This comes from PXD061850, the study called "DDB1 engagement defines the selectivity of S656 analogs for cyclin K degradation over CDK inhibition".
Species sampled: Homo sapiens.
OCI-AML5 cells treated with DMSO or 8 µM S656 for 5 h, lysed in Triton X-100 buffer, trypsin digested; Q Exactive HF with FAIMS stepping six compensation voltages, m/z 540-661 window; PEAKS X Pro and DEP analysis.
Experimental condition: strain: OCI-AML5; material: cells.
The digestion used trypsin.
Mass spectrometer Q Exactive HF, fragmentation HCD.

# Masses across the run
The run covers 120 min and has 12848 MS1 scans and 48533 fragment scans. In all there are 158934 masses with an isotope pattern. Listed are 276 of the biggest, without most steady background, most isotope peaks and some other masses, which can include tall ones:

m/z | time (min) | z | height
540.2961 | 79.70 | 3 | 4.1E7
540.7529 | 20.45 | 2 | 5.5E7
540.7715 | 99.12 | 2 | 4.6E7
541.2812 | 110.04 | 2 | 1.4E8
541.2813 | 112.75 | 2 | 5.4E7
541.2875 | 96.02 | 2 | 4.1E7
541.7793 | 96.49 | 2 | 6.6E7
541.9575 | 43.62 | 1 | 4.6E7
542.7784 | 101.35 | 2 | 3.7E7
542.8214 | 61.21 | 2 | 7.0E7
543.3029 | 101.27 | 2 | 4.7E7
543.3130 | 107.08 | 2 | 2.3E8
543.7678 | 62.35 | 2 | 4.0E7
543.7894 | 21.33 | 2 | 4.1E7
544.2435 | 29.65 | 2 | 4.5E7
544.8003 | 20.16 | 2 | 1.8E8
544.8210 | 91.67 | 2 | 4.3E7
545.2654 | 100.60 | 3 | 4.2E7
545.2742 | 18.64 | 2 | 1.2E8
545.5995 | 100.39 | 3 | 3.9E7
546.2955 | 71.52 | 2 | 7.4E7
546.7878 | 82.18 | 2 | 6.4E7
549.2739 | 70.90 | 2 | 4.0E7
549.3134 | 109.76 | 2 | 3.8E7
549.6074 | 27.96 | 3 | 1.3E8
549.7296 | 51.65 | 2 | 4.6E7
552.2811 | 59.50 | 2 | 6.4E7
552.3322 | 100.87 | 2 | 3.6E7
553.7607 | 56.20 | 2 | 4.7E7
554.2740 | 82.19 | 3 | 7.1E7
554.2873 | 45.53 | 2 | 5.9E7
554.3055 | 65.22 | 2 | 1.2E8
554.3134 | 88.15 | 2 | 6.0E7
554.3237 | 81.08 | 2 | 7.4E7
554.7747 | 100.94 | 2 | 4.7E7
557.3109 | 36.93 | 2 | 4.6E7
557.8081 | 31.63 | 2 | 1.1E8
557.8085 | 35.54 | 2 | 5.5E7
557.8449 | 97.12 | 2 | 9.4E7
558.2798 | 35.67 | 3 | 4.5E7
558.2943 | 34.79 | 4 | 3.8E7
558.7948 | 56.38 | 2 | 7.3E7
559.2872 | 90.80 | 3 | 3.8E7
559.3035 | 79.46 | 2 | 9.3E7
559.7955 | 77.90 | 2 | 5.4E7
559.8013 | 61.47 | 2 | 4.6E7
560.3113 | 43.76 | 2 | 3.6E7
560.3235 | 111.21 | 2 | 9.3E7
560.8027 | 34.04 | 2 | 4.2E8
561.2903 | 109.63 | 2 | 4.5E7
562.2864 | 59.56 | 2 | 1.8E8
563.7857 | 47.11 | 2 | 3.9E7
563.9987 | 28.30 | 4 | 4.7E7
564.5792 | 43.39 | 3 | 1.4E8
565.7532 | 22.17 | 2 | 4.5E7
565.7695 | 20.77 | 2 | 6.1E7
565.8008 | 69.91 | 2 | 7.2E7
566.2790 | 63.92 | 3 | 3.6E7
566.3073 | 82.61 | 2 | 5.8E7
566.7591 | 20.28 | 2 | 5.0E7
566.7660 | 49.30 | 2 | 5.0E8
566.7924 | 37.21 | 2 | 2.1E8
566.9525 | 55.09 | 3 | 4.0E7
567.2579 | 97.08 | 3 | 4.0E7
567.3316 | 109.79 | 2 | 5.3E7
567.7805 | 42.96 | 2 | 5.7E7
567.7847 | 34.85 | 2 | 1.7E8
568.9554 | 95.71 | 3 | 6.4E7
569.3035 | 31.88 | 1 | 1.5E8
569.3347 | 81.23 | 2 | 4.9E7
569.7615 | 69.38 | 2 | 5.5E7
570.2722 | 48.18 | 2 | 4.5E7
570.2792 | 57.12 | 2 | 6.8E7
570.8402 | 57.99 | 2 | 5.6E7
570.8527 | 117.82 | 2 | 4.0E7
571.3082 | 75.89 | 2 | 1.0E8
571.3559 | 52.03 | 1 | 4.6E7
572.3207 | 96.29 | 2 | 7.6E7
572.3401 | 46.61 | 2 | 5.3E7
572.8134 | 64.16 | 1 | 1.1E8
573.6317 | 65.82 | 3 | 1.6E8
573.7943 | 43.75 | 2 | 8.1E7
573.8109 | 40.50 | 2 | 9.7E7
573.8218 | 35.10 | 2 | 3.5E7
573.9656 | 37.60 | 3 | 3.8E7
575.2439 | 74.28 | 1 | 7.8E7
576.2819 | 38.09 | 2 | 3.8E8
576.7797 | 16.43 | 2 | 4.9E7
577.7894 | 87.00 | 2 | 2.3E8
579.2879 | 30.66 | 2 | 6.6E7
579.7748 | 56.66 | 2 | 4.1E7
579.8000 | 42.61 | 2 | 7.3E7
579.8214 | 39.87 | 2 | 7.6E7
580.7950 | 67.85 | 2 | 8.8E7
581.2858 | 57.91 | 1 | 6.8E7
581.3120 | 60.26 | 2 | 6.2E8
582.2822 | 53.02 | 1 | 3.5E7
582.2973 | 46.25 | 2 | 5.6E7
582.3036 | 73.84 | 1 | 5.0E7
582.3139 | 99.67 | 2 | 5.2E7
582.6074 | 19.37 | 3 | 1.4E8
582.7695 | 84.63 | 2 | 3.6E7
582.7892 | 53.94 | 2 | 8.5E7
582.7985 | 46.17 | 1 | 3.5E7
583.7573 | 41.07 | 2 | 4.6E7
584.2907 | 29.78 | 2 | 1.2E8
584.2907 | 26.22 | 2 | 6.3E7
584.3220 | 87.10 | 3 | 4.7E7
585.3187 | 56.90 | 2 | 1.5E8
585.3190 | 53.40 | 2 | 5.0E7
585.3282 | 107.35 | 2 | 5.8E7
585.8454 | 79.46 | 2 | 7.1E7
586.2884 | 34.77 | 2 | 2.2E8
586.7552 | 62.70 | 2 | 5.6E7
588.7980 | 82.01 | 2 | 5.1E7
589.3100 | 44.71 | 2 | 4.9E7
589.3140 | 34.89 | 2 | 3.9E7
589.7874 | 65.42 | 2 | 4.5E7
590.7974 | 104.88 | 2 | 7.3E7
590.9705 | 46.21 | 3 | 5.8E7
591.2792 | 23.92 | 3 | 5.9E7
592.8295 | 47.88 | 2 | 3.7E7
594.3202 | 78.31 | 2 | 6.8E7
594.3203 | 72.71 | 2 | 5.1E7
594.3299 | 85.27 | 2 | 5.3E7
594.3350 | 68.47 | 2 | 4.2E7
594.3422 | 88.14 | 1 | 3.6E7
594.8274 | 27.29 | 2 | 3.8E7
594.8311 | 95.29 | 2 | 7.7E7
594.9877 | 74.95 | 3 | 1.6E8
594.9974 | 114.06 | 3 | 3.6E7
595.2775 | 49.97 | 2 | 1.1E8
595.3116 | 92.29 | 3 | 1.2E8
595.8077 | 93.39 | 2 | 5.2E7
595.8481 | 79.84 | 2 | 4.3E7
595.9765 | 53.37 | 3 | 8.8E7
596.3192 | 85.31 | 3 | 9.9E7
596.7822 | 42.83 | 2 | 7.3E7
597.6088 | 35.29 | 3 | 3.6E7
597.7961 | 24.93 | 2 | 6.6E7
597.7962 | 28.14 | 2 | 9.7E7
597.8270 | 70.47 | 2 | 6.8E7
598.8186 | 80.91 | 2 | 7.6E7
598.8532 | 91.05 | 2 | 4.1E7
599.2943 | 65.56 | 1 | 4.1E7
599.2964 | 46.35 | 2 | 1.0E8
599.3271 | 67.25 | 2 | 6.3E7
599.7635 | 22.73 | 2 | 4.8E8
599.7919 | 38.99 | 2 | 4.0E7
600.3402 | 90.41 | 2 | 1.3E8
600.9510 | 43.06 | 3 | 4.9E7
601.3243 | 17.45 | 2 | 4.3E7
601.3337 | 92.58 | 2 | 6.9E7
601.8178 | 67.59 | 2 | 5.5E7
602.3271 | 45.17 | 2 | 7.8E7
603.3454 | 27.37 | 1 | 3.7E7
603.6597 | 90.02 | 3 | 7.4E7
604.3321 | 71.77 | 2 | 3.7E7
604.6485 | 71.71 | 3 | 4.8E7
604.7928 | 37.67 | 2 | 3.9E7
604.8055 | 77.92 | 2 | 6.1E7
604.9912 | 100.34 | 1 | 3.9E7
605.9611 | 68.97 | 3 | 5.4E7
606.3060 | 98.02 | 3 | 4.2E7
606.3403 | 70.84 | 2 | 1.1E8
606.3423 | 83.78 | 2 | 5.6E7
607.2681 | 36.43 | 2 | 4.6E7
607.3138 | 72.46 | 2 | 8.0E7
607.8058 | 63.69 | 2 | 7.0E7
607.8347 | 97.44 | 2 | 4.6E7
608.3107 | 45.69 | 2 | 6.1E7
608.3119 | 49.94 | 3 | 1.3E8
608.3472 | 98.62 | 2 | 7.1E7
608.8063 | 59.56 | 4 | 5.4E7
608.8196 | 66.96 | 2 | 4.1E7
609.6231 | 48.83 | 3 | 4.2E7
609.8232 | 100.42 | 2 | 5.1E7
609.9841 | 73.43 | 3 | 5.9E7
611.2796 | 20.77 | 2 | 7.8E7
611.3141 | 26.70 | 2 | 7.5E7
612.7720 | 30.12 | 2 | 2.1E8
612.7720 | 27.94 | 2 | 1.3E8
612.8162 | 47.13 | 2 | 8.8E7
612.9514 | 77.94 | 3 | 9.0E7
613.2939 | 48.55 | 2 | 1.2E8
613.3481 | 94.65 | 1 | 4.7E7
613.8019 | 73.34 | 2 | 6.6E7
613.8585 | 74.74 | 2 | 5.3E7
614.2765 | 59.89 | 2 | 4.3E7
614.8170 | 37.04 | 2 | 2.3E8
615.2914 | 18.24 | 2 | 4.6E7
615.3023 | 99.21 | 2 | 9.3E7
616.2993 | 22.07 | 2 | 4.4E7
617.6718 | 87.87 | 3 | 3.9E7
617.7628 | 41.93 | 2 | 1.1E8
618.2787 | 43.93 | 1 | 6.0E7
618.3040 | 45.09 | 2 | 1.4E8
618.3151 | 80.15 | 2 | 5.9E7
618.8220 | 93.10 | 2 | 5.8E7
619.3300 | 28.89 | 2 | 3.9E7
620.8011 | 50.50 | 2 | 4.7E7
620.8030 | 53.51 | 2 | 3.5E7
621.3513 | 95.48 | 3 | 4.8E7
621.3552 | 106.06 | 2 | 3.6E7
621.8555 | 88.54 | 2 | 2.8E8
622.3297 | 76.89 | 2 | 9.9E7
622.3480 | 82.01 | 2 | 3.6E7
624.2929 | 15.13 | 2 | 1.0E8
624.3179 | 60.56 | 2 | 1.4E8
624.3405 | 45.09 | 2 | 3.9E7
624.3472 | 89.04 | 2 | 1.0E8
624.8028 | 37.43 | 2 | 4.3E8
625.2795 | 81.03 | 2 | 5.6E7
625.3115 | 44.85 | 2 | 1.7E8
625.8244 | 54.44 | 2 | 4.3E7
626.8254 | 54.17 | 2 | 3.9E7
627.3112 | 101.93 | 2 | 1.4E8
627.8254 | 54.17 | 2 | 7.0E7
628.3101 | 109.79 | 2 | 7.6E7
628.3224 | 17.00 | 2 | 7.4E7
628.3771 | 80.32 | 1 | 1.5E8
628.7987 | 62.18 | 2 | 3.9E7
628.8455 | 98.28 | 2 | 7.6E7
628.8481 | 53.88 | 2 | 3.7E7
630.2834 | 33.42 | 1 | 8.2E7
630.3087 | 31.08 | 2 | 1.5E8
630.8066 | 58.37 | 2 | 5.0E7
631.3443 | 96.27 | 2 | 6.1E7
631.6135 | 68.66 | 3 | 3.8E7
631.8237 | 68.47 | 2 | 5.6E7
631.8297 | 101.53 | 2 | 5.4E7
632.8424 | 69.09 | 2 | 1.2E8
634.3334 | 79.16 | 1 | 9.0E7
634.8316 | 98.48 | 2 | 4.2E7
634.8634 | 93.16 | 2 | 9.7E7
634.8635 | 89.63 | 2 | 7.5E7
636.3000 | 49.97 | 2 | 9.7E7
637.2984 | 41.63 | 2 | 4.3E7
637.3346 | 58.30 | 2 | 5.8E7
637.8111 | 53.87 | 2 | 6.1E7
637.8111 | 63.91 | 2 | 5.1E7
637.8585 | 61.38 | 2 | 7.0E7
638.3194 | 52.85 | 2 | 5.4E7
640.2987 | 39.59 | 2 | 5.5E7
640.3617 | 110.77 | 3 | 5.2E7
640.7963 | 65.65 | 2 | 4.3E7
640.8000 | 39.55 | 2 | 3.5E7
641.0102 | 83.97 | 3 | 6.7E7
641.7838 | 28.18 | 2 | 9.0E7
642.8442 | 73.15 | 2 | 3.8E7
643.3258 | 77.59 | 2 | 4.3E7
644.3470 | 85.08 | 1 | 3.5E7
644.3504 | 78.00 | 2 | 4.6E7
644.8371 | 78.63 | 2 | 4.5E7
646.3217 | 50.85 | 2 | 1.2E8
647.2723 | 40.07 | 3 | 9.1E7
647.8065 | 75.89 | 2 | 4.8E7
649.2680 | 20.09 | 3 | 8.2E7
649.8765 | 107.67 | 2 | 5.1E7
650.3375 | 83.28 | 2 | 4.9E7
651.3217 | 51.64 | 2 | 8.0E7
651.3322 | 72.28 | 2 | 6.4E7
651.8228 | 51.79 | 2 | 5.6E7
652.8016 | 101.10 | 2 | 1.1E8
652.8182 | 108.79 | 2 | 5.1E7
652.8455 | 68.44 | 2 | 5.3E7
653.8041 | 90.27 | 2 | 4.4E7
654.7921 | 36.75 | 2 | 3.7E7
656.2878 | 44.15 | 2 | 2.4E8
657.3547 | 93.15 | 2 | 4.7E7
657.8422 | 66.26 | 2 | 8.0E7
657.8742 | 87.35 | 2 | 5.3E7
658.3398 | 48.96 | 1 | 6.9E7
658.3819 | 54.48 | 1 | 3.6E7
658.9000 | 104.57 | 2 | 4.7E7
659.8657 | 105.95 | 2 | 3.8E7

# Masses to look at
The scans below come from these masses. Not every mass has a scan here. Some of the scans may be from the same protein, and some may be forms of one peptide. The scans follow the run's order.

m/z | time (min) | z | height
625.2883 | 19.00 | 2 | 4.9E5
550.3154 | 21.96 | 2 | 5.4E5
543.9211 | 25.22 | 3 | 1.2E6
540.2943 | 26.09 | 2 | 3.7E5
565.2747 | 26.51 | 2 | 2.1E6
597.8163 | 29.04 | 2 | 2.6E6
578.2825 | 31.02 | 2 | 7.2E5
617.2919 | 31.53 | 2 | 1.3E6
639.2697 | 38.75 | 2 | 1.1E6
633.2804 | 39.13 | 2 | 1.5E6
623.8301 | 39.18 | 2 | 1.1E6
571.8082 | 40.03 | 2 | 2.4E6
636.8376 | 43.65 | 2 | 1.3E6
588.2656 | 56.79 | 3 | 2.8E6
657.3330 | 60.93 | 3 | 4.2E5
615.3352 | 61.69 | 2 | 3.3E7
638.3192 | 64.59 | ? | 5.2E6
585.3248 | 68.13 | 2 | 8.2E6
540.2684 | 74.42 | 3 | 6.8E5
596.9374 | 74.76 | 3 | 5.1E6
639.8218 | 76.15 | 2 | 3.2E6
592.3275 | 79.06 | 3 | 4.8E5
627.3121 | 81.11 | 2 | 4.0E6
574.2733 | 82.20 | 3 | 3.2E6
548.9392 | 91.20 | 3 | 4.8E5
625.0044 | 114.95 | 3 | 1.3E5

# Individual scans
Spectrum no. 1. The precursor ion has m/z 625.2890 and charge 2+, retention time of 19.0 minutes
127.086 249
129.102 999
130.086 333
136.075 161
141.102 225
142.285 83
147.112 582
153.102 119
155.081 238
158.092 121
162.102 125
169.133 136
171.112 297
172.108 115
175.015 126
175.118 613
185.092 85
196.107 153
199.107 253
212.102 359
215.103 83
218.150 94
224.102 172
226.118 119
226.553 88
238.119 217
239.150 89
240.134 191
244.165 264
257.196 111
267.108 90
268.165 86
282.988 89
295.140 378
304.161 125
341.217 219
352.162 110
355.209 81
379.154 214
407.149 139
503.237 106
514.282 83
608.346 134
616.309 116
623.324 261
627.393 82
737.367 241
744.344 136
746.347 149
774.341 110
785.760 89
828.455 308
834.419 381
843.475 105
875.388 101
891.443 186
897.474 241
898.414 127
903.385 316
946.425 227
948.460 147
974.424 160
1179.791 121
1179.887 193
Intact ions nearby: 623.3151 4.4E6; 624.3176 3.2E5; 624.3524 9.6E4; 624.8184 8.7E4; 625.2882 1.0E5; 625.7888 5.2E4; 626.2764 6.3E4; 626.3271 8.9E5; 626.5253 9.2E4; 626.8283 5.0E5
What it could be:
1. [+26.0157]-GGPGGPGGPGGPM[+15.9949]GR, probability 35%
2. other, probability 65%
Annotation: 175.118 y1, 744.344 y8, 898.414 y10, 238.119 b3, 295.140 b4, 352.162 b5, 158.092 y1-NH3, 623.324 y7-CH4SO, 737.367 y9-CH4SO, 834.419 y10-CH4SO, 891.443 y11-CH4SO, 948.460 y12-CH4SO

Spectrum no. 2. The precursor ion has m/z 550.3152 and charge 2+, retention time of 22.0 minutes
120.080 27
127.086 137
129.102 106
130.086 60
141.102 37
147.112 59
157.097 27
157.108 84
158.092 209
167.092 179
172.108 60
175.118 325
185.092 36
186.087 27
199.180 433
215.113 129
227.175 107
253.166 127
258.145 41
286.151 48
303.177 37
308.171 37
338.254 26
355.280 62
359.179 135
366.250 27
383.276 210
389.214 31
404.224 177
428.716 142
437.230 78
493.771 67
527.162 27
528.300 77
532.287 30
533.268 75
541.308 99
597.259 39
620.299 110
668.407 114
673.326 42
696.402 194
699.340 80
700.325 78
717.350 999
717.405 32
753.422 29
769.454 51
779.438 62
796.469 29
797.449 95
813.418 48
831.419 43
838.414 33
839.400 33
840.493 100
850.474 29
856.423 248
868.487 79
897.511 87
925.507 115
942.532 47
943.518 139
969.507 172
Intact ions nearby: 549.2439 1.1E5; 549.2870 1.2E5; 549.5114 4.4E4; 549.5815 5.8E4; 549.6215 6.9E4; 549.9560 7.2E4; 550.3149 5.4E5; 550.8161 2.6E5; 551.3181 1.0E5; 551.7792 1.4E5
What it could be:
1. IIRPSETAGR, probability 99%
Annotation: 175.118 y1, 303.177 y3, 404.224 y4, 533.268 y5, 620.299 y6, 717.350 y7, 359.179 y7++, 437.230 y8++, 493.771 y9++, 227.175 b2, 383.276 b3, 696.402 b6, 797.449 b7, 868.487 b8, 925.507 b9, 157.108 y1-H2O, 158.092 y1-NH3, 215.113 y2-NH3, 286.151 y3-NH3, 699.340 y7-H2O, 700.325 y7-NH3, 856.423 y8-NH3, 428.716 y8-NH3++, 969.507 y9-NH3, 366.250 b3-NH3, 779.438 b7-H2O, 850.474 b8-H2O, 199.180 a2, 355.280 a3, 668.407 a6, 769.454 a7, 840.493 a8, 897.511 a9, 541.308 parent-H2O++, 157.097 internal-PS-CO, 185.092 internal-PS

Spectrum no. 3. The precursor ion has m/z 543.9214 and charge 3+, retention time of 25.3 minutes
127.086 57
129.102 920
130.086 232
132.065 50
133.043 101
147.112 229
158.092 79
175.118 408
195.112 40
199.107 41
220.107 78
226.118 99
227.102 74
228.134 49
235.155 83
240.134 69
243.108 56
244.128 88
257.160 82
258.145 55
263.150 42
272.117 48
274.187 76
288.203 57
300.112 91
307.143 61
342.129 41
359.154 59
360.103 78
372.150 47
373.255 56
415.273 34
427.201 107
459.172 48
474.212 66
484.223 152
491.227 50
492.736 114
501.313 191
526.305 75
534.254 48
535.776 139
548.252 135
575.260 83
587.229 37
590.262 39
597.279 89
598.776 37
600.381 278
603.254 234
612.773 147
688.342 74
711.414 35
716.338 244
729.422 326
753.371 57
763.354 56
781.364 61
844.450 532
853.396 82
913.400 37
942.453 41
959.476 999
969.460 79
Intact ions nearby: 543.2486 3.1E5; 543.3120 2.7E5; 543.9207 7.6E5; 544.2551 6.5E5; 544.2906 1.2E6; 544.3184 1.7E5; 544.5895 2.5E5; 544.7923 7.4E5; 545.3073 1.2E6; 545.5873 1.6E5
What it could be:
1. [+57.0215]-RMEELHNQEMQK, probability 45%
2. RM[+57.0215]EELHNQEMQK, probability 15%
3. RME[+57.0215]ELHNQEMQK, probability 5%
4. other, probability 35%
The site of the modification is ambiguous.
Annotation, taking the likeliest candidate: 147.112 y1, 474.212 b3, 603.254 b4, 716.338 b5, 853.396 b6, 427.201 b6++, 484.223 b7++, 548.252 b8++, 612.773 b9++, 129.102 y1-H2O, 130.086 y1-NH3, 257.160 y2-H2O, 258.145 y2-NH3, 575.260 a4, 688.342 a5, 372.150 internal-NQE

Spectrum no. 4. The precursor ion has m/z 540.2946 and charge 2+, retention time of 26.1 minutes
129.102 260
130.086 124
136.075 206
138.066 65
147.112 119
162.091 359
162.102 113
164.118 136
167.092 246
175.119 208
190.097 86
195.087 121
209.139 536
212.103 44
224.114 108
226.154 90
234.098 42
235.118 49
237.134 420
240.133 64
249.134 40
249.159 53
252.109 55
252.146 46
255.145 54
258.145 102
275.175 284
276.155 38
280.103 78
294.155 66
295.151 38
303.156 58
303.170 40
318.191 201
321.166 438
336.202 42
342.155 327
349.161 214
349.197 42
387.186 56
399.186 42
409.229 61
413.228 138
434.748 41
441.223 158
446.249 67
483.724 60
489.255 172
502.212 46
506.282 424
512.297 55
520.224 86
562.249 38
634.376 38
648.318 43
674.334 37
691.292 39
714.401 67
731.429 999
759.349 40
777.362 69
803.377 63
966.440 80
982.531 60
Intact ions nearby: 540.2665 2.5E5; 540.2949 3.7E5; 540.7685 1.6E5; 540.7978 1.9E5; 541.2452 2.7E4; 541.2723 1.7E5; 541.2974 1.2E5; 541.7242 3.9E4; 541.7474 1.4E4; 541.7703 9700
What it could be:
1. PGGHPKPPHR, probability 99%
Annotation: 175.119 y1, 409.229 y3, 506.282 y4, 634.376 y5, 731.429 y6, 434.748 y7++, 982.531 y9, 212.103 b3, 349.161 b4, 295.151 y2-NH3, 489.255 y4-NH3, 714.401 y6-NH3, 321.166 a4, 252.109 internal-GGH

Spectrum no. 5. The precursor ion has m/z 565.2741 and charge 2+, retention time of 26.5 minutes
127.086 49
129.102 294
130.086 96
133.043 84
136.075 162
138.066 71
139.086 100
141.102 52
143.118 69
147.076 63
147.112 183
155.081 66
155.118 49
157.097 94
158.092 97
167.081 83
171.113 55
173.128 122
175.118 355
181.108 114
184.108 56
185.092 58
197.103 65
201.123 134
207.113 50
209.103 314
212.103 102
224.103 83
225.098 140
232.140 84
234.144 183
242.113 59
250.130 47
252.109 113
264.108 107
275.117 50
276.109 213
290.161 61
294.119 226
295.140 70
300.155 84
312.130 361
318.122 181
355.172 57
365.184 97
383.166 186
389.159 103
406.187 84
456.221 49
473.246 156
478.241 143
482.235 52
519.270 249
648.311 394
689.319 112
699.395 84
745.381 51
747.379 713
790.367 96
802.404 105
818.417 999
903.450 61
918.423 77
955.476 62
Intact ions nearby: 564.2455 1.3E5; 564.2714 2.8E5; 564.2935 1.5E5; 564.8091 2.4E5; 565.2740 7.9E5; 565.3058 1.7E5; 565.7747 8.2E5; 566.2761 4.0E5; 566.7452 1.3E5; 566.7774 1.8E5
What it could be:
1. SSHAVELAC[+57.0215]R, probability 99%
Annotation: 175.118 y1, 406.187 y3, 519.270 y4, 648.311 y5, 747.379 y6, 818.417 y7, 955.476 y8, 478.241 y8++, 312.130 b3, 383.166 b4, 482.235 b5, 158.092 y1-NH3, 318.122 y2-NH3, 389.159 y3-NH3, 365.184 y6-H2O++, 294.119 b3-H2O, 147.076 a2, 355.172 a4, 143.118 internal-AV-CO, 171.113 internal-AV, 181.108 internal-HA-CO, 197.103 internal-SH-CO, 209.103 internal-HA, 225.098 internal-SH, 300.155 internal-AVE, 133.043 Imm-C(cam)

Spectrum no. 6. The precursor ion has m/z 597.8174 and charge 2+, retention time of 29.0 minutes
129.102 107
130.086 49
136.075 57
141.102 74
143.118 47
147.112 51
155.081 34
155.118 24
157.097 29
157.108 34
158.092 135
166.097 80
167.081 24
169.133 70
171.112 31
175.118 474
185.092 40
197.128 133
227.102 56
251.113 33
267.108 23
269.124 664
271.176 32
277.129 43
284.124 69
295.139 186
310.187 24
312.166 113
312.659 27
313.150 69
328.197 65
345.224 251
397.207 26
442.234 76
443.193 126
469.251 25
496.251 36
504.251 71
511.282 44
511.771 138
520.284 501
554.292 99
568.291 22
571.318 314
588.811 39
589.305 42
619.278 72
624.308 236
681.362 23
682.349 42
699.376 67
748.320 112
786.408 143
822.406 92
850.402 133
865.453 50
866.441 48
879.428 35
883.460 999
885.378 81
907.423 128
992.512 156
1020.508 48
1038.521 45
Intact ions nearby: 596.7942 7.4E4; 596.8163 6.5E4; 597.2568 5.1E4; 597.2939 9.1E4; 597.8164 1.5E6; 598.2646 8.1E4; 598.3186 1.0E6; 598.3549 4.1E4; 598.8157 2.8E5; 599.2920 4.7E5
What it could be:
1. [+26.0157]-ERPSQPEGLR, probability 80%
2. other, probability 20%
Annotation: 175.118 y1, 345.224 y3, 571.318 y5, 699.376 y6, 786.408 y7, 883.460 y8, 442.234 y8++, 520.284 y9++, 312.166 b2, 496.251 b4, 624.308 b5, 312.659 b5++, 850.402 b7, 907.423 b8, 1020.508 b9, 157.108 y1-H2O, 158.092 y1-NH3, 271.176 y2-NH3, 328.197 y3-NH3, 554.292 y5-NH3, 681.362 y6-H2O, 682.349 y6-NH3, 865.453 y8-H2O, 866.441 y8-NH3, 511.282 y9-H2O++, 511.771 y9-NH3++, 295.139 b2-NH3, 822.406 a7, 879.428 a8, 992.512 a9, 588.811 parent-H2O++, 589.305 parent-NH3++, 143.118 internal-GL-CO, 157.097 internal-PS-CO, 167.081 internal-PS-H2O, 171.112 internal-GL, 185.092 internal-PS, 227.102 internal-PE, 284.124 internal-PEG, 313.150 internal-PSQ, 397.207 internal-PEGL, 469.251 internal-RPSQ

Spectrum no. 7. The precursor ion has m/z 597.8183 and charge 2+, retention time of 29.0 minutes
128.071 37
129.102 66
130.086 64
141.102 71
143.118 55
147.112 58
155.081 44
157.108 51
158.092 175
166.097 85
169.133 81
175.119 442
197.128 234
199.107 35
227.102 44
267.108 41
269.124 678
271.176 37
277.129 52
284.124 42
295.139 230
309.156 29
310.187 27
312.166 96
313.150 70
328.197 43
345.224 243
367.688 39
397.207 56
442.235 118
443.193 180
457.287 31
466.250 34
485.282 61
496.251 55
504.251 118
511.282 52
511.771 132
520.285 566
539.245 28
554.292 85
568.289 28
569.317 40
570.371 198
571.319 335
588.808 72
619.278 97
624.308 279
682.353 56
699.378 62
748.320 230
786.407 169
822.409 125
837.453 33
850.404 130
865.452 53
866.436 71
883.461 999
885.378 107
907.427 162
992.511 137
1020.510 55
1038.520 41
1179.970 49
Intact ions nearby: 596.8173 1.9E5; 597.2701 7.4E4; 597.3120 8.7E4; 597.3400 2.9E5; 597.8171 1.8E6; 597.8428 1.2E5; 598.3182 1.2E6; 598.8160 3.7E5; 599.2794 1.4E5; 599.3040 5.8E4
What it could be:
1. [+26.0157]-ERPSQPEGLR, probability 85%
2. other, probability 15%
Annotation: 175.119 y1, 345.224 y3, 571.319 y5, 699.378 y6, 786.407 y7, 883.461 y8, 442.235 y8++, 520.285 y9++, 312.166 b2, 496.251 b4, 624.308 b5, 850.404 b7, 907.427 b8, 1020.510 b9, 157.108 y1-H2O, 158.092 y1-NH3, 271.176 y2-NH3, 328.197 y3-NH3, 554.292 y5-NH3, 682.353 y6-NH3, 865.452 y8-H2O, 866.436 y8-NH3, 511.282 y9-H2O++, 511.771 y9-NH3++, 295.139 b2-NH3, 128.071 a1, 822.409 a7, 992.511 a9, 588.808 parent-H2O++, 199.107 internal-PE-CO, 227.102 internal-PE, 284.124 internal-PEG, 313.150 internal-PSQ, 397.207 internal-PEGL, 539.245 internal-PSQPE

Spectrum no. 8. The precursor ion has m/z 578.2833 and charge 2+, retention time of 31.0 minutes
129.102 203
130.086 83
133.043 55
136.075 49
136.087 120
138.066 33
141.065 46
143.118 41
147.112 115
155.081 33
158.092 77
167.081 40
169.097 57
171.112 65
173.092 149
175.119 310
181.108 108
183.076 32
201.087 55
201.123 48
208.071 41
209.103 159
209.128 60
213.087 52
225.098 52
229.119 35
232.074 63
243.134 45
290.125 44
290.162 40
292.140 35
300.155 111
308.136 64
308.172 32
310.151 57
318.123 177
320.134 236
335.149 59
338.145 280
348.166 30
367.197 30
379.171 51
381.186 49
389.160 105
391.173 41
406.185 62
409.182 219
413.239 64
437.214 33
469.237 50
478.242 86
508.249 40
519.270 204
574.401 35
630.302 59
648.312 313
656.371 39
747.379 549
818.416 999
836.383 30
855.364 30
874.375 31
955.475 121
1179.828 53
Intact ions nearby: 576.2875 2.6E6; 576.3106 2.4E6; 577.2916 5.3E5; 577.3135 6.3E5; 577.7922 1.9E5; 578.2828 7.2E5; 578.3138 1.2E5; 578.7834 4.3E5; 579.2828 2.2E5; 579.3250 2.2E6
Relative to scan 5, this peptide measures about 26.02 Da heavier. Shared peaks include scan 5's y1, y3, y4, y5, y6, y7, y8 and y8++. Moved by the same mass: scan 5's b3 to 338.145, b4 to 409.182, b5 to 508.249.
What it could be:
1. [+26.0157]-SSHAVELAC[+57.0215]R, probability 90%
Annotation: 175.119 y1, 335.149 y2, 406.185 y3, 519.270 y4, 648.312 y5, 747.379 y6, 818.416 y7, 955.475 y8, 478.242 y8++, 201.087 b2, 338.145 b3, 409.182 b4, 508.249 b5, 158.092 y1-NH3, 318.123 y2-NH3, 389.160 y3-NH3, 630.302 y5-H2O, 469.237 y8-H2O++, 183.076 b2-H2O, 320.134 b3-H2O, 391.173 b4-H2O, 173.092 a2, 310.151 a3, 381.186 a4, 143.118 internal-AV-CO, 171.112 internal-AV, 181.108 internal-HA-CO, 201.123 internal-VE-CO, 209.103 internal-HA, 225.098 internal-SH, 229.119 internal-VE, 232.074 internal-AC[+57.0215], 243.134 internal-EL, 300.155 internal-AVE, 308.172 internal-HAV, 413.239 internal-AVEL, 437.214 internal-HAVE, 133.043 Imm-C(cam)

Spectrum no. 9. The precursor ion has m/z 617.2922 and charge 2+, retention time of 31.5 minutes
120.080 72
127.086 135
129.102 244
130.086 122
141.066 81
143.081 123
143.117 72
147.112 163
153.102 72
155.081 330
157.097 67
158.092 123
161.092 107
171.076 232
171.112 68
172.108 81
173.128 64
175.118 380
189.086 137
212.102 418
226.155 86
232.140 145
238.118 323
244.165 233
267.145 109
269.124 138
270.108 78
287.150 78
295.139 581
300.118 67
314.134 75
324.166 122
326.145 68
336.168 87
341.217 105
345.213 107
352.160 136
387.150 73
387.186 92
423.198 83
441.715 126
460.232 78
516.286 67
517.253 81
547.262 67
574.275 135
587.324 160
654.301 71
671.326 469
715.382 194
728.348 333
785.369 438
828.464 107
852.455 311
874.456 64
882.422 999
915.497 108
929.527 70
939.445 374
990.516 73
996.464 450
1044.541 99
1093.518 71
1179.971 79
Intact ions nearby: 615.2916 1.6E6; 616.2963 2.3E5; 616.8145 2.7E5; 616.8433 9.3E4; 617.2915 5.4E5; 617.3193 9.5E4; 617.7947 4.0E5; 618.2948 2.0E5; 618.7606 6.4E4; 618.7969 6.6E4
What it could be:
1. [+26.0157]-GGPGGPGGPGGPMGR, probability 90%
Annotation: 175.118 y1, 232.140 y2, 460.232 y4, 517.253 y5, 574.275 y6, 671.326 y7, 336.168 y7++, 728.348 y8, 785.369 y9, 882.422 y10, 441.715 y10++, 939.445 y11, 996.464 y12, 1093.518 y13, 547.262 y13++, 141.066 b2, 238.118 b3, 295.139 b4, 352.160 b5, 158.092 y1-NH3, 654.301 y7-NH3, 267.145 a4, 324.166 a5, 127.086 internal-GP-CO, 155.081 internal-GP, 212.102 internal-GPG, 269.124 internal-GPGG, 423.198 internal-PGGPGG

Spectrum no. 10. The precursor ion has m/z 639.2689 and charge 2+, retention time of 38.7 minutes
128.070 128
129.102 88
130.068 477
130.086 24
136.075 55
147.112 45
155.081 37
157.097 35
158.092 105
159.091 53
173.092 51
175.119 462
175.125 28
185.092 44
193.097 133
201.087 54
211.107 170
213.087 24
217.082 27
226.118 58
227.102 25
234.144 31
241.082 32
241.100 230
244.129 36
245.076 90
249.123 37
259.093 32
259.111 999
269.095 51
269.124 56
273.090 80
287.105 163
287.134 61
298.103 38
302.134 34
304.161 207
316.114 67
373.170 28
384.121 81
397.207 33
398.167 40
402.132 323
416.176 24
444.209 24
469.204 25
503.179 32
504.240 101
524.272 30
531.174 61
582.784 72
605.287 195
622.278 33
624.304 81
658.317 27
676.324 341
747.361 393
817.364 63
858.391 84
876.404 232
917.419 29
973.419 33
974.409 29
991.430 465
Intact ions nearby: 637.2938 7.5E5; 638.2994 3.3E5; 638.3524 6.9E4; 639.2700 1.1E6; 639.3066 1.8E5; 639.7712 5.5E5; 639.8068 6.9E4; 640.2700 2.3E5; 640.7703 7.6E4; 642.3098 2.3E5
What it could be:
1. [+26.0157]-EMDEAATAEER, probability 85%
2. other, probability 15%
Annotation: 175.119 y1, 304.161 y2, 504.240 y4, 605.287 y5, 676.324 y6, 747.361 y7, 876.404 y8, 991.430 y9, 287.105 b2, 402.132 b3, 531.174 b4, 158.092 y1-NH3, 287.134 y2-NH3, 416.176 y3-NH3, 658.317 y6-H2O, 858.391 y8-H2O, 973.419 y9-H2O, 974.409 y9-NH3, 269.095 b2-H2O, 384.121 b3-H2O, 128.070 a1, 259.111 a2, 503.179 a4, 155.081 internal-AT-H2O, 173.092 internal-AT, 201.087 internal-EA, 217.082 internal-DE-CO, 226.118 internal-AAT-H2O, 241.082 internal-EE-H2O, 244.129 internal-AAT, 245.076 internal-DE, 259.093 internal-EE, 298.103 internal-DEA-H2O, 302.134 internal-TAE, 316.114 internal-DEA, 373.170 internal-EAAT

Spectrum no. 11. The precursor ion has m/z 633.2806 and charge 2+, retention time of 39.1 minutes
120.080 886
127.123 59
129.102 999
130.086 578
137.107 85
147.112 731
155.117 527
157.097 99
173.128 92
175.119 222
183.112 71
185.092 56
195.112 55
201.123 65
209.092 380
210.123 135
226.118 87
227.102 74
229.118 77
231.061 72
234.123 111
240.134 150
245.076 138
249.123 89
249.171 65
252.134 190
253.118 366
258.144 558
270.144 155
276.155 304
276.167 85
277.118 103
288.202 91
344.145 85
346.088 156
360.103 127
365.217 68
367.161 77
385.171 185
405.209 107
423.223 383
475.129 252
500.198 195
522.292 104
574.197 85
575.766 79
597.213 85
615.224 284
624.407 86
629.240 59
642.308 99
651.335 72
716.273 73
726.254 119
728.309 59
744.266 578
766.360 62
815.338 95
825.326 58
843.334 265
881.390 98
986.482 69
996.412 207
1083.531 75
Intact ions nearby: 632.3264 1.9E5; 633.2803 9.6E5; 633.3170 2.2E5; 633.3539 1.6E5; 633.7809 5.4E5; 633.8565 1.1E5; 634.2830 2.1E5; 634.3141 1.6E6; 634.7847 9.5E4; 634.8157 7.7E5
What it could be:
1. [+26.0157]-DKDDDEVFEK, probability 90%
Annotation: 147.112 y1, 276.155 y2, 423.223 y3, 522.292 y4, 651.335 y5, 766.360 y6, 881.390 y7, 996.412 y8, 270.144 b2, 385.171 b3, 500.198 b4, 615.224 b5, 744.266 b6, 843.334 b7, 129.102 y1-H2O, 130.086 y1-NH3, 258.144 y2-H2O, 405.209 y3-H2O, 252.134 b2-H2O, 253.118 b2-NH3, 367.161 b3-H2O, 597.213 b5-H2O, 726.254 b6-H2O, 825.326 b7-H2O, 716.273 a6, 815.338 a7, 201.123 internal-EV-CO, 229.118 internal-EV, 231.061 internal-DD, 245.076 internal-DE, 249.123 internal-FE-CO, 277.118 internal-FE, 344.145 internal-DEV, 346.088 internal-DDD, 360.103 internal-DDE, 475.129 internal-DDDE, 120.080 Imm-F

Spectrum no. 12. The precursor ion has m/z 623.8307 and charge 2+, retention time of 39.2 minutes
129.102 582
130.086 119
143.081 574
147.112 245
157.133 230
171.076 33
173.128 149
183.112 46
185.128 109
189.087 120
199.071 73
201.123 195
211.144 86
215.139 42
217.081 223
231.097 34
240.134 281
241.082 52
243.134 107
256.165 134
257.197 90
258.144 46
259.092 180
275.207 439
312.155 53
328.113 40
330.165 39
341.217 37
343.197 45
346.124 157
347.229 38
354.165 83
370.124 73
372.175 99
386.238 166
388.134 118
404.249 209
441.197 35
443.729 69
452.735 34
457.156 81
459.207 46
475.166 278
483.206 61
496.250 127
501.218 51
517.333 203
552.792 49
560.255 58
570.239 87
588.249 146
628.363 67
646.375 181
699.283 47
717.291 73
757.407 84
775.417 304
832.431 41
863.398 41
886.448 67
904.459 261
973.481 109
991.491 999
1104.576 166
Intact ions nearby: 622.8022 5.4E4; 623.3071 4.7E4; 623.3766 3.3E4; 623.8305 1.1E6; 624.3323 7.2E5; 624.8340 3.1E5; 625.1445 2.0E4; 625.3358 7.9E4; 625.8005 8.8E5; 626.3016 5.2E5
What it could be:
1. AALSEEELEKK, probability 99%
Annotation: 147.112 y1, 275.207 y2, 404.249 y3, 517.333 y4, 646.375 y5, 775.417 y6, 904.459 y7, 452.735 y7++, 991.491 y8, 496.250 y8++, 1104.576 y9, 552.792 y9++, 143.081 b2, 256.165 b3, 343.197 b4, 129.102 y1-H2O, 130.086 y1-NH3, 257.197 y2-H2O, 386.238 y3-H2O, 628.363 y5-H2O, 757.407 y6-H2O, 886.448 y7-H2O, 443.729 y7-H2O++, 973.481 y8-H2O, 157.133 internal-AL-CO, 173.128 internal-LS-CO, 183.112 internal-LS-H2O, 185.128 internal-AL, 189.087 internal-SE-CO, 199.071 internal-SE-H2O, 201.123 internal-LS, 215.139 internal-EL-CO, 217.081 internal-SE, 231.097 internal-EE-CO, 240.134 internal-EK-H2O, 241.082 internal-EE-H2O, 243.134 internal-EL, 258.144 internal-EK, 259.092 internal-EE, 312.155 internal-LSE-H2O, 328.113 internal-SEE-H2O, 330.165 internal-LSE, 346.124 internal-SEE, 354.165 internal-EEL-H2O, 370.124 internal-EEE-H2O, 372.175 internal-EEL, 388.134 internal-EEE, 459.207 internal-LSEE, 475.166 internal-SEEE, 501.218 internal-EEEL

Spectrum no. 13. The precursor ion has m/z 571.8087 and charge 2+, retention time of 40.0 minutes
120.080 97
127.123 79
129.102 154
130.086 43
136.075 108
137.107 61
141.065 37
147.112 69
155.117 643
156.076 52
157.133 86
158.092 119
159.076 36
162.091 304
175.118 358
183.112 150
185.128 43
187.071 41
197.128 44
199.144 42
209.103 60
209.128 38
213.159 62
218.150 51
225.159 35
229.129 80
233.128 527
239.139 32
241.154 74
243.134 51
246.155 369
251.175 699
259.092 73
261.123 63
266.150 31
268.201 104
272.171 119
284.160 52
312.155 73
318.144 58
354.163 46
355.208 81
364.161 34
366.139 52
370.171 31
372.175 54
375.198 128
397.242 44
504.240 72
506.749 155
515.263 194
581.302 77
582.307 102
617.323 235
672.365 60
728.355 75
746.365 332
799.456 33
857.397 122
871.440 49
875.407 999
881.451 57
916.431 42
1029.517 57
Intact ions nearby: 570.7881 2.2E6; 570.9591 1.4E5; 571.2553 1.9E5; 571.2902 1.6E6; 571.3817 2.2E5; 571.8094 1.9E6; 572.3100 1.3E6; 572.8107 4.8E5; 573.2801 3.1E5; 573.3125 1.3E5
What it could be: unknown

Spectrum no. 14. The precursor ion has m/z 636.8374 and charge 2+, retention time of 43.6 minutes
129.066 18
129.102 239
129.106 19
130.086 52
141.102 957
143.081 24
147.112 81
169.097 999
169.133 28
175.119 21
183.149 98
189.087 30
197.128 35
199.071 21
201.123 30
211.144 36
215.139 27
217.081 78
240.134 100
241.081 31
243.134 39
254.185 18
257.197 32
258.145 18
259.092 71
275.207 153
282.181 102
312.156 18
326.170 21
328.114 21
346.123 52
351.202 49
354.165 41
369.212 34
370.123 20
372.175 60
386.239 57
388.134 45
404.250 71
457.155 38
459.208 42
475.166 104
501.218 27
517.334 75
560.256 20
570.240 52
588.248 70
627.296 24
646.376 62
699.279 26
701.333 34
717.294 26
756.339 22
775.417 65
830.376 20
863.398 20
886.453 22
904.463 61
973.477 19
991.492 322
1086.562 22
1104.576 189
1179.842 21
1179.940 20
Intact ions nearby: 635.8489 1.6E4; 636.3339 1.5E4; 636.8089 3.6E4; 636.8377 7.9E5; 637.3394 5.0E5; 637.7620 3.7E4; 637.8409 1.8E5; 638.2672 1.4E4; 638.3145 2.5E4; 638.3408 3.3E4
Compared with scan 12, the neutral mass is about 26.01 Da heavier. The peaks in common include that scan's y2, y3, y4, y5, y6, y7, y8 and y9. Shifted by that mass: scan 12's b2 to 169.097, b3 to 282.181, b4 to 369.212.
What it could be:
1. [+26.0157]-AALSEEELEKK, probability 80%
2. other, probability 20%
Annotation: 147.112 y1, 275.207 y2, 404.250 y3, 517.334 y4, 646.376 y5, 775.417 y6, 904.463 y7, 991.492 y8, 1104.576 y9, 169.097 b2, 282.181 b3, 369.212 b4, 627.296 b6, 756.339 b7, 129.102 y1-H2O, 130.086 y1-NH3, 257.197 y2-H2O, 386.239 y3-H2O, 886.453 y7-H2O, 973.477 y8-H2O, 1086.562 y9-H2O, 351.202 b4-H2O, 141.102 a2, 254.185 a3, 189.087 internal-SE-CO, 199.071 internal-SE-H2O, 201.123 internal-LS, 215.139 internal-EL-CO, 217.081 internal-SE, 240.134 internal-EK-H2O, 241.081 internal-EE-H2O, 243.134 internal-EL, 258.145 internal-EK, 259.092 internal-EE, 328.114 internal-SEE-H2O, 346.123 internal-SEE, 354.165 internal-EEL-H2O, 370.123 internal-EEE-H2O, 372.175 internal-EEL, 388.134 internal-EEE, 459.208 internal-LSEE, 475.166 internal-SEEE, 501.218 internal-EEEL

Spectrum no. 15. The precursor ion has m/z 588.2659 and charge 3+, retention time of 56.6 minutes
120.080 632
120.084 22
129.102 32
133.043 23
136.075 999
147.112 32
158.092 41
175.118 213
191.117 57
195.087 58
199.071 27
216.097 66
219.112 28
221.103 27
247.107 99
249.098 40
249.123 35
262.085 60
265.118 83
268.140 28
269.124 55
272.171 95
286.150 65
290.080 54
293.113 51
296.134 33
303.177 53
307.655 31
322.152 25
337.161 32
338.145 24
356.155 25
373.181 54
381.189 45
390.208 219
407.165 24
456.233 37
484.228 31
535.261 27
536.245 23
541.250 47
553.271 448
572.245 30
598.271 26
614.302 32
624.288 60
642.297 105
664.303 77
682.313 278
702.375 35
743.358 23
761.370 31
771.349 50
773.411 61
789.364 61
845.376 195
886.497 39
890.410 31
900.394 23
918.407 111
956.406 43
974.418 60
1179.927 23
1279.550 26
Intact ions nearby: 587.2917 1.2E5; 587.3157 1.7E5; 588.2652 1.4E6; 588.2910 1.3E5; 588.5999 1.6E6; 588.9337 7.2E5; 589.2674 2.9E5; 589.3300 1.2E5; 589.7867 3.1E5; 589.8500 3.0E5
What it could be:
1. FAQHGTFEYEYSQR, probability 99%
Annotation: 175.118 y1, 303.177 y2, 390.208 y3, 553.271 y4, 682.313 y5, 845.376 y6, 974.418 y7, 1279.550 y10, 219.112 b2, 484.228 b4, 541.250 b5, 642.297 b6, 789.364 b7, 918.407 b8, 158.092 y1-NH3, 286.150 y2-NH3, 373.181 y3-NH3, 535.261 y4-H2O, 536.245 y4-NH3, 664.303 y5-H2O, 956.406 y7-H2O, 624.288 b6-H2O, 771.349 b7-H2O, 900.394 b8-H2O, 191.117 a2, 456.233 a4, 614.302 a6, 761.370 a7, 890.410 a8, 195.087 internal-HG, 216.097 internal-SQ, 249.123 internal-TF, 265.118 internal-EY-CO, 293.113 internal-EY, 296.134 internal-HGT, 337.161 internal-AQH, 120.080 Imm-F, 136.075 Imm-Y

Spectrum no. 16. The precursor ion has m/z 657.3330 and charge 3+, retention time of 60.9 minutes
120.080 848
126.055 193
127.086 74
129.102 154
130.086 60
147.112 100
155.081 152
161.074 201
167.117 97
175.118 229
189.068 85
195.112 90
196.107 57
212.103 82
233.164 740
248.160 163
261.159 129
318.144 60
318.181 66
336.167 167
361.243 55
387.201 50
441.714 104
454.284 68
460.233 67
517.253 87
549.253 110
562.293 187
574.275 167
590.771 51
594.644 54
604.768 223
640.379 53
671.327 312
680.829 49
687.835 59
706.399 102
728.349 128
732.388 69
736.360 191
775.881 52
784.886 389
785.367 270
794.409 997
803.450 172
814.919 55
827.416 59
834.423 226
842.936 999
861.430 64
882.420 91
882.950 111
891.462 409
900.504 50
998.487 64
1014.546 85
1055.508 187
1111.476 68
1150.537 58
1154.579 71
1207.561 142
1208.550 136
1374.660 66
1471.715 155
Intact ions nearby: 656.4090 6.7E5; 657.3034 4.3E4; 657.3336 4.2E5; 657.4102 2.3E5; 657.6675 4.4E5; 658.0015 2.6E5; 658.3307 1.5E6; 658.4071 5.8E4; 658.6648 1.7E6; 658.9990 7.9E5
Relative to scan 9, the neutral mass is about 736.41 Da heavier. The peaks in common include scan 9's y5, y6, y7, y7++, y8, y9, y10 and y10++.
What it could be:
1. GMPPPLR[+14.0157]GGPGGPGGPGGPMGR, probability 85%
2. other, probability 15%
Annotation: 175.118 y1, 460.233 y4, 517.253 y5, 574.275 y6, 671.327 y7, 336.167 y7++, 728.349 y8, 785.367 y9, 882.420 y10, 441.714 y10++, 1150.537 y14, 1207.561 y15, 794.409 y18++, 842.936 y19++, 562.293 y19+++, 891.462 y20++, 594.644 y20+++, 189.068 b2, 680.829 y16-NH3++, 834.423 y19-NH3++, 882.950 y20-NH3++, 161.074 a2, 127.086 internal-GP-CO, 155.081 internal-GP, 167.117 internal-PP-CO, 195.112 internal-PP, 212.103 internal-GGP

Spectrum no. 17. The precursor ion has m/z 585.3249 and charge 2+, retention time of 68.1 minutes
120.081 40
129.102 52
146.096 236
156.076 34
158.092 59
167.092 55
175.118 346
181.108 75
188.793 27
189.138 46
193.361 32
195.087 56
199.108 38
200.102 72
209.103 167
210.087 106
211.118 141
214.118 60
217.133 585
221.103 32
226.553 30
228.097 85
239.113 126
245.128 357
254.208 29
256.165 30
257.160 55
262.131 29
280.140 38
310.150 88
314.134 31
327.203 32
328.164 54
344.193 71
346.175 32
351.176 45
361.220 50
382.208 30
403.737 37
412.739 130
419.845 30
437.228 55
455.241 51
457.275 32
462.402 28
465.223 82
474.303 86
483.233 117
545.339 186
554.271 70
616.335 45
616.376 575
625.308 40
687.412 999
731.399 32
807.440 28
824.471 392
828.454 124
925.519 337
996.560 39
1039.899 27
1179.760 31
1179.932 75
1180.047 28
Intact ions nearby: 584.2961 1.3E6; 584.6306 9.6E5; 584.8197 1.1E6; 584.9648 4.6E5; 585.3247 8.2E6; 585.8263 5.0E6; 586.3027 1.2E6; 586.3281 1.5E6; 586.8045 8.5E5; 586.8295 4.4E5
What it could be:
1. [+26.0157]-FATHAAALSVR, probability 90%
Annotation: 175.118 y1, 361.220 y3, 474.303 y4, 545.339 y5, 616.376 y6, 687.412 y7, 824.471 y8, 412.739 y8++, 925.519 y9, 996.560 y10, 245.128 b2, 346.175 b3, 483.233 b4, 554.271 b5, 625.308 b6, 158.092 y1-NH3, 257.160 y2-NH3, 344.193 y3-NH3, 457.275 y4-NH3, 807.440 y8-NH3, 403.737 y8-H2O++, 328.164 b3-H2O, 465.223 b4-H2O, 146.096 a1, 217.133 a2, 455.241 a4, 181.108 internal-HA-CO, 209.103 internal-HA, 211.118 internal-TH-CO, 214.118 internal-AAA, 221.103 internal-TH-H2O, 239.113 internal-TH, 256.165 internal-AAL, 280.140 internal-HAA, 310.150 internal-ATH, 327.203 internal-AAAL, 351.176 internal-HAAA, 120.081 Imm-F

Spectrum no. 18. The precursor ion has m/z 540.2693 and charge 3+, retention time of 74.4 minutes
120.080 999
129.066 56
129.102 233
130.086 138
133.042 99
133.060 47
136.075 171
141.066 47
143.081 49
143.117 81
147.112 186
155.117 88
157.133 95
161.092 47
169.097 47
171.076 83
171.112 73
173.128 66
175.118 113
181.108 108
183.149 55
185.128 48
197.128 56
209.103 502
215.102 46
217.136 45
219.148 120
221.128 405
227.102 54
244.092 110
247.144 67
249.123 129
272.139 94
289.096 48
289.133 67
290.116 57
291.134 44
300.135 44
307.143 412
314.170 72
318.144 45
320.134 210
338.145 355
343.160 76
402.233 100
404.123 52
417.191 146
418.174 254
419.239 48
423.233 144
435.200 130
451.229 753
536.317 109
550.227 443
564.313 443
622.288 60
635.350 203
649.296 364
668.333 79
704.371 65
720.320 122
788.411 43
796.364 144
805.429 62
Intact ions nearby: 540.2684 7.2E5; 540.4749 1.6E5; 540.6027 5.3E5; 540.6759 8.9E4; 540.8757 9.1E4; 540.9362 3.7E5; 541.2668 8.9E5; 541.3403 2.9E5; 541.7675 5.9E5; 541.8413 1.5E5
What it could be:
1. HAELIASTFVDQC[+57.0215]K, probability 99%
Annotation: 147.112 y1, 307.143 y2, 435.200 y3, 550.227 y4, 649.296 y5, 796.364 y6, 209.103 b2, 338.145 b3, 451.229 b4, 564.313 b5, 635.350 b6, 129.102 y1-H2O, 130.086 y1-NH3, 289.133 y2-H2O, 290.116 y2-NH3, 417.191 y3-H2O, 418.174 y3-NH3, 320.134 b3-H2O, 704.371 b7-H2O, 181.108 a2, 423.233 a4, 536.317 a5, 157.133 internal-IA-CO, 185.128 internal-IA, 215.102 internal-VD, 219.148 internal-FV-CO, 221.128 internal-TF-CO, 244.092 internal-DQ, 247.144 internal-FV, 249.123 internal-TF, 289.096 internal-QC[+57.0215], 314.170 internal-AEL, 343.160 internal-VDQ, 404.123 internal-DQC[+57.0215], 120.080 Imm-F, 133.042 Imm-C(cam)

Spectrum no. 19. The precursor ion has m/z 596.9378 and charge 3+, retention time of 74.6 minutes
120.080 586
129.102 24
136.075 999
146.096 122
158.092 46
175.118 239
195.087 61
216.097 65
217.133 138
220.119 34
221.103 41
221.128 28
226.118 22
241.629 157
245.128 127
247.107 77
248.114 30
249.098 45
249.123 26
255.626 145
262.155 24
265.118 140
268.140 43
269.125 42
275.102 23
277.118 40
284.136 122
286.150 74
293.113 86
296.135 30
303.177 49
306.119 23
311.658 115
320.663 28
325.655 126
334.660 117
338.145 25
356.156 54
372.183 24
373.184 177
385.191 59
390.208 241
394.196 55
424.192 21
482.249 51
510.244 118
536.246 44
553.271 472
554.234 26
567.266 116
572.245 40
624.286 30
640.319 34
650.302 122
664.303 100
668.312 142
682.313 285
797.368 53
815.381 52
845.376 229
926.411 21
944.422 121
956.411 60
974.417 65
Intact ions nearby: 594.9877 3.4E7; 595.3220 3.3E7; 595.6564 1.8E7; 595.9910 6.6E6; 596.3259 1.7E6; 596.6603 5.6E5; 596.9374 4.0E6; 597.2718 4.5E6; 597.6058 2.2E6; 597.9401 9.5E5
Compared with scan 15, the neutral mass is about 26.02 Da heavier. Shared peaks include that scan's y1, y2, y3, y4, y5, y6 and y7. Shifted by that mass: that scan's b2 to 245.128, b4 to 510.244, b5 to 567.266, b6 to 668.312, b7 to 815.381.
What it could be:
1. [+26.0157]-FAQHGTFEYEYSQR, probability 90%
Annotation: 175.118 y1, 303.177 y2, 390.208 y3, 553.271 y4, 682.313 y5, 845.376 y6, 974.417 y7, 245.128 b2, 373.184 b3, 510.244 b4, 255.626 b4++, 567.266 b5, 284.136 b5++, 668.312 b6, 334.660 b6++, 815.381 b7, 944.422 b8, 158.092 y1-NH3, 286.150 y2-NH3, 536.246 y4-NH3, 664.303 y5-H2O, 956.411 y7-H2O, 356.156 b3-NH3, 650.302 b6-H2O, 325.655 b6-H2O++, 797.368 b7-H2O, 926.411 b8-H2O, 146.096 a1, 217.133 a2, 482.249 a4, 640.319 a6, 195.087 internal-HG, 216.097 internal-SQ, 221.128 internal-TF-CO, 249.123 internal-TF, 265.118 internal-EY-CO, 275.102 internal-EY-H2O, 277.118 internal-FE, 293.113 internal-EY, 296.135 internal-HGT, 424.192 internal-QHGT, 120.080 Imm-F, 136.075 Imm-Y

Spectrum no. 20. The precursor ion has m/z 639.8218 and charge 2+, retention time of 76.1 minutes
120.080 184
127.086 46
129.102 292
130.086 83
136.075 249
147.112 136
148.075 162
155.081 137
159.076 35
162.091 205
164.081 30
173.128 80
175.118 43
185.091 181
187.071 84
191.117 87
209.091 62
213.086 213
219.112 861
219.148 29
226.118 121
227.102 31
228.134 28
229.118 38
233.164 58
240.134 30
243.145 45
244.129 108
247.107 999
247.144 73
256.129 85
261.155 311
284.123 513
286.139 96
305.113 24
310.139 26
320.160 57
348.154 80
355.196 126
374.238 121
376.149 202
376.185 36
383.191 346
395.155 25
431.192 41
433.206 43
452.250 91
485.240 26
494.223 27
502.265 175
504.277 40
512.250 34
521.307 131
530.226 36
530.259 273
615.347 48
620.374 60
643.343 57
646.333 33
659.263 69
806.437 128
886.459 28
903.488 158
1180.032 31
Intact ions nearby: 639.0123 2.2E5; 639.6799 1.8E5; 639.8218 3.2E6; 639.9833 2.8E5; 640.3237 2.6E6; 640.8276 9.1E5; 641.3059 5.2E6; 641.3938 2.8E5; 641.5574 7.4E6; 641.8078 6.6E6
What it could be:
1. [+26.0157]-YGEPGEVFINK, probability 90%
Annotation: 147.112 y1, 261.155 y2, 374.238 y3, 521.307 y4, 620.374 y5, 806.437 y7, 903.488 y8, 452.250 y8++, 247.107 b2, 376.149 b3, 530.226 b5, 659.263 b6, 129.102 y1-H2O, 130.086 y1-NH3, 243.145 y2-H2O, 244.129 y2-NH3, 504.277 y4-NH3, 886.459 y8-NH3, 162.091 a1, 219.112 a2, 348.154 a3, 127.086 internal-PG-CO, 155.081 internal-PG, 159.076 internal-GE-CO, 187.071 internal-GE, 209.091 internal-EP-H2O, 219.148 internal-VF-CO, 227.102 internal-EP, 228.134 internal-IN, 229.118 internal-EV, 247.144 internal-VF, 284.123 internal-GEP, 286.139 internal-GEV, 376.185 internal-EVF, 383.191 internal-PGEV, 433.206 internal-GEVF, 530.259 internal-PGEVF, 643.343 internal-PGEVFI, 120.080 Imm-F, 136.075 Imm-Y

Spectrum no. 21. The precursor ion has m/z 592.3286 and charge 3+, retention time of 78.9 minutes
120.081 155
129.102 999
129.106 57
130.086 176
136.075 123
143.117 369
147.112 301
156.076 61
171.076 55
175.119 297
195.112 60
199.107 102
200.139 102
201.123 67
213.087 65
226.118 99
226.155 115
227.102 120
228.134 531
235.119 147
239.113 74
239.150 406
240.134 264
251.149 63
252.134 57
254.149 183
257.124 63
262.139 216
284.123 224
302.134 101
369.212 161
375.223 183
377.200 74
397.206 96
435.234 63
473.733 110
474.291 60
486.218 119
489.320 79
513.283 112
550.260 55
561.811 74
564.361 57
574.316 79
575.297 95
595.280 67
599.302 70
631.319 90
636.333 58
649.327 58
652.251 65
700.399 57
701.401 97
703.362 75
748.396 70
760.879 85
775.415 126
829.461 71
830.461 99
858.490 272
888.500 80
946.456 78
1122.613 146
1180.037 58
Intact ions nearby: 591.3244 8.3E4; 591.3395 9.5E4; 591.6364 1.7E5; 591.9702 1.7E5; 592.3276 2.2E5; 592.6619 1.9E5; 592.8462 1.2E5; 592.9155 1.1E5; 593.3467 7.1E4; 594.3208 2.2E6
What it could be:
1. QKPEGLPHISDVVLDK, probability 99%
Annotation: 147.112 y1, 262.139 y2, 375.223 y3, 474.291 y4, 775.415 y7, 888.500 y8, 513.283 y9++, 1122.613 y10, 561.811 y10++, 129.102 y1-H2O, 130.086 y1-NH3, 239.150 b2-H2O, 240.134 b2-NH3, 120.081 b2-H2O++, 636.333 b6-NH3, 435.234 b8-H2O++, 284.123 internal-PEG, 302.134 internal-SDV, 397.206 internal-PEGL, 550.260 internal-PHISD, 631.319 internal-PEGLPH, 649.327 internal-PHISDV

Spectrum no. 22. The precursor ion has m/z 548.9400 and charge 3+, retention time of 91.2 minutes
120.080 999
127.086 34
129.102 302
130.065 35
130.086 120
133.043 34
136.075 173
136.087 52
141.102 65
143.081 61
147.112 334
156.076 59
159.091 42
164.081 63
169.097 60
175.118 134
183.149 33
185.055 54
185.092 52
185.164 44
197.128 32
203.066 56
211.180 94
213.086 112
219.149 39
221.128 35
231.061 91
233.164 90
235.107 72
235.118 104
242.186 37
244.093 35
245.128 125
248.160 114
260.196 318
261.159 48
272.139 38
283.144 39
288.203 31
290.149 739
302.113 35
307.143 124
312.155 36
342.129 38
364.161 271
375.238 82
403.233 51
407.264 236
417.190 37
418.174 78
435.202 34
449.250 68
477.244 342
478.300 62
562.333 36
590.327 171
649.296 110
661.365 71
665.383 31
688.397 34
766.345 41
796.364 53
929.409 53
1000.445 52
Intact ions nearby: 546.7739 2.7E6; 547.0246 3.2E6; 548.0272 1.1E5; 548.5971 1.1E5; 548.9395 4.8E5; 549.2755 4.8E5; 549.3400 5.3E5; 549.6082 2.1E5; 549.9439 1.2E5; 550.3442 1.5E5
Relative to scan 18, the neutral mass is about 26.01 Da heavier. The peaks in common include scan 18's y1, y2, y3, y5 and y6. Moved by the same mass: that scan's b2 to 235.118, b3 to 364.161, b4 to 477.244, b5 to 590.327, b6 to 661.365.
What it could be:
1. [+26.0157]-HAELIASTFVDQC[+57.0215]K, probability 90%
Annotation: 147.112 y1, 307.143 y2, 435.202 y3, 649.296 y5, 796.364 y6, 164.081 b1, 235.118 b2, 364.161 b3, 477.244 b4, 590.327 b5, 661.365 b6, 129.102 y1-H2O, 130.086 y1-NH3, 417.190 y3-H2O, 418.174 y3-NH3, 136.087 a1, 449.250 a4, 562.333 a5, 244.093 internal-DQ, 120.080 Imm-F, 133.043 Imm-C(cam)

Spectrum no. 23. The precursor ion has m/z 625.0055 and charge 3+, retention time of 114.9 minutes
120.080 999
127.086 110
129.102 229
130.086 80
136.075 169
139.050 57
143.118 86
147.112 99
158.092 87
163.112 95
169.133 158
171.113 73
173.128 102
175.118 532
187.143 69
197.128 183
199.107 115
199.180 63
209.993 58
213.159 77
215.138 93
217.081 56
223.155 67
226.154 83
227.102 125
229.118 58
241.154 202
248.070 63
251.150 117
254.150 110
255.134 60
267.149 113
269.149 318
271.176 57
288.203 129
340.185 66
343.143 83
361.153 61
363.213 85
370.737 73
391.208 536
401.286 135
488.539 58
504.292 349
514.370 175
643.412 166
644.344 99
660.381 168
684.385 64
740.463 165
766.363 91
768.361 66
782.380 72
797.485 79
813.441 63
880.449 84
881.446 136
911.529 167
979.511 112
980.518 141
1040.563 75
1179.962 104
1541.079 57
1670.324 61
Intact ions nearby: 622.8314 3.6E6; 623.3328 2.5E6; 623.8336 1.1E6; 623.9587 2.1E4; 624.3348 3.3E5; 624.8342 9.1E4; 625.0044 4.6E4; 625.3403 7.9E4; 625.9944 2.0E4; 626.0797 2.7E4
What it could be:
1. [+26.0157]-NLHIPTMENGPELILR, probability 90%
Annotation: 175.118 y1, 288.203 y2, 401.286 y3, 514.370 y4, 643.412 y5, 740.463 y6, 370.737 y6++, 797.485 y7, 911.529 y8, 1040.563 y9, 254.150 b2, 391.208 b3, 504.292 b4, 158.092 y1-NH3, 271.176 y2-NH3, 684.385 b6-H2O, 226.154 a2, 363.213 a3, 340.185 internal-PEL

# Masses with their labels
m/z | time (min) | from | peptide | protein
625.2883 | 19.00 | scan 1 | [+26.0157]-GGPGGPGGPGGPM[+15.9949]GR (only a guess) | EWSR1, if the peptide is right
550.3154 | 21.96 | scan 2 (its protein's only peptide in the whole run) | IIRPSETAGR | POLR2E (rests on one peptide)
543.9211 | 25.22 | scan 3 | [+57.0215]-RMEELHNQEMQK (only a guess) | SFPQ, if the peptide is right
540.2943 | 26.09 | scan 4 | PGGHPKPPHR | SFPQ
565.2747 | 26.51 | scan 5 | SSHAVELAC[+57.0215]R | ATXN10
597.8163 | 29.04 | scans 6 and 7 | [+26.0157]-ERPSQPEGLR | EIF4G1
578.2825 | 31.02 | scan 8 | [+26.0157]-SSHAVELAC[+57.0215]R | ATXN10
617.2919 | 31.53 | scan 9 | [+26.0157]-GGPGGPGGPGGPMGR | EWSR1
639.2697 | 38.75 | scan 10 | [+26.0157]-EMDEAATAEER | EIF4G1
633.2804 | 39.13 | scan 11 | [+26.0157]-DKDDDEVFEK | EIF4G1
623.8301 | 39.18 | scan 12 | AALSEEELEKK | EIF4G1
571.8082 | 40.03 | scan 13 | unknown | -
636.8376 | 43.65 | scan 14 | [+26.0157]-AALSEEELEKK (uncertain) | EIF4G1, if the peptide is right
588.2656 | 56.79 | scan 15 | FAQHGTFEYEYSQR | SFPQ
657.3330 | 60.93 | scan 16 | GMPPPLR[+14.0157]GGPGGPGGPGGPMGR | EWSR1
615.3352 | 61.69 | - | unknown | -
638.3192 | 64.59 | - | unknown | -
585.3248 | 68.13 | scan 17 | [+26.0157]-FATHAAALSVR | SFPQ
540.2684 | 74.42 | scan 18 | HAELIASTFVDQC[+57.0215]K | ATXN10
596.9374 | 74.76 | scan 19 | [+26.0157]-FAQHGTFEYEYSQR | SFPQ
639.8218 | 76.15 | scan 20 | [+26.0157]-YGEPGEVFINK | SFPQ
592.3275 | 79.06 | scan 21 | QKPEGLPHISDVVLDK | EIF4G1
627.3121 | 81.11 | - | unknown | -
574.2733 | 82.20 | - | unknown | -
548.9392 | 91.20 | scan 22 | [+26.0157]-HAELIASTFVDQC[+57.0215]K | ATXN10
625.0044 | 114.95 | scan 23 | [+26.0157]-NLHIPTMENGPELILR | BCAT2

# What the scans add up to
- Scans 4, 15, 17, 19 and 20: 4 peptides of Splicing factor, proline- and glutamine-rich (SFPQ, P23246). These scans cover residues 227-236, 320-330, 366-376 and 480-493 of its 707 residues. Scan 3 may belong here too.
- Scans 5, 8, 18 and 22: 2 peptides of Ataxin-10 (ATXN10, Q9UBB4). These scans cover residues 57-66 and 271-284 of its 475 residues.
- Scans 7, 10, 11, 12 and 21: 5 peptides of Eukaryotic translation initiation factor 4 gamma 1 (EIF4G1, Q04637). These scans cover residues 628-643, 854-863, 867-877, 1196-1205 and 1235-1245 of its 1599 residues. Scans 6 and 14 may belong here too.
- Scans 9 and 16: 2 peptides of RNA-binding protein EWS (EWSR1, Q01844). These scans cover residues 465-486 of its 656 residues. Scan 1 may belong here too.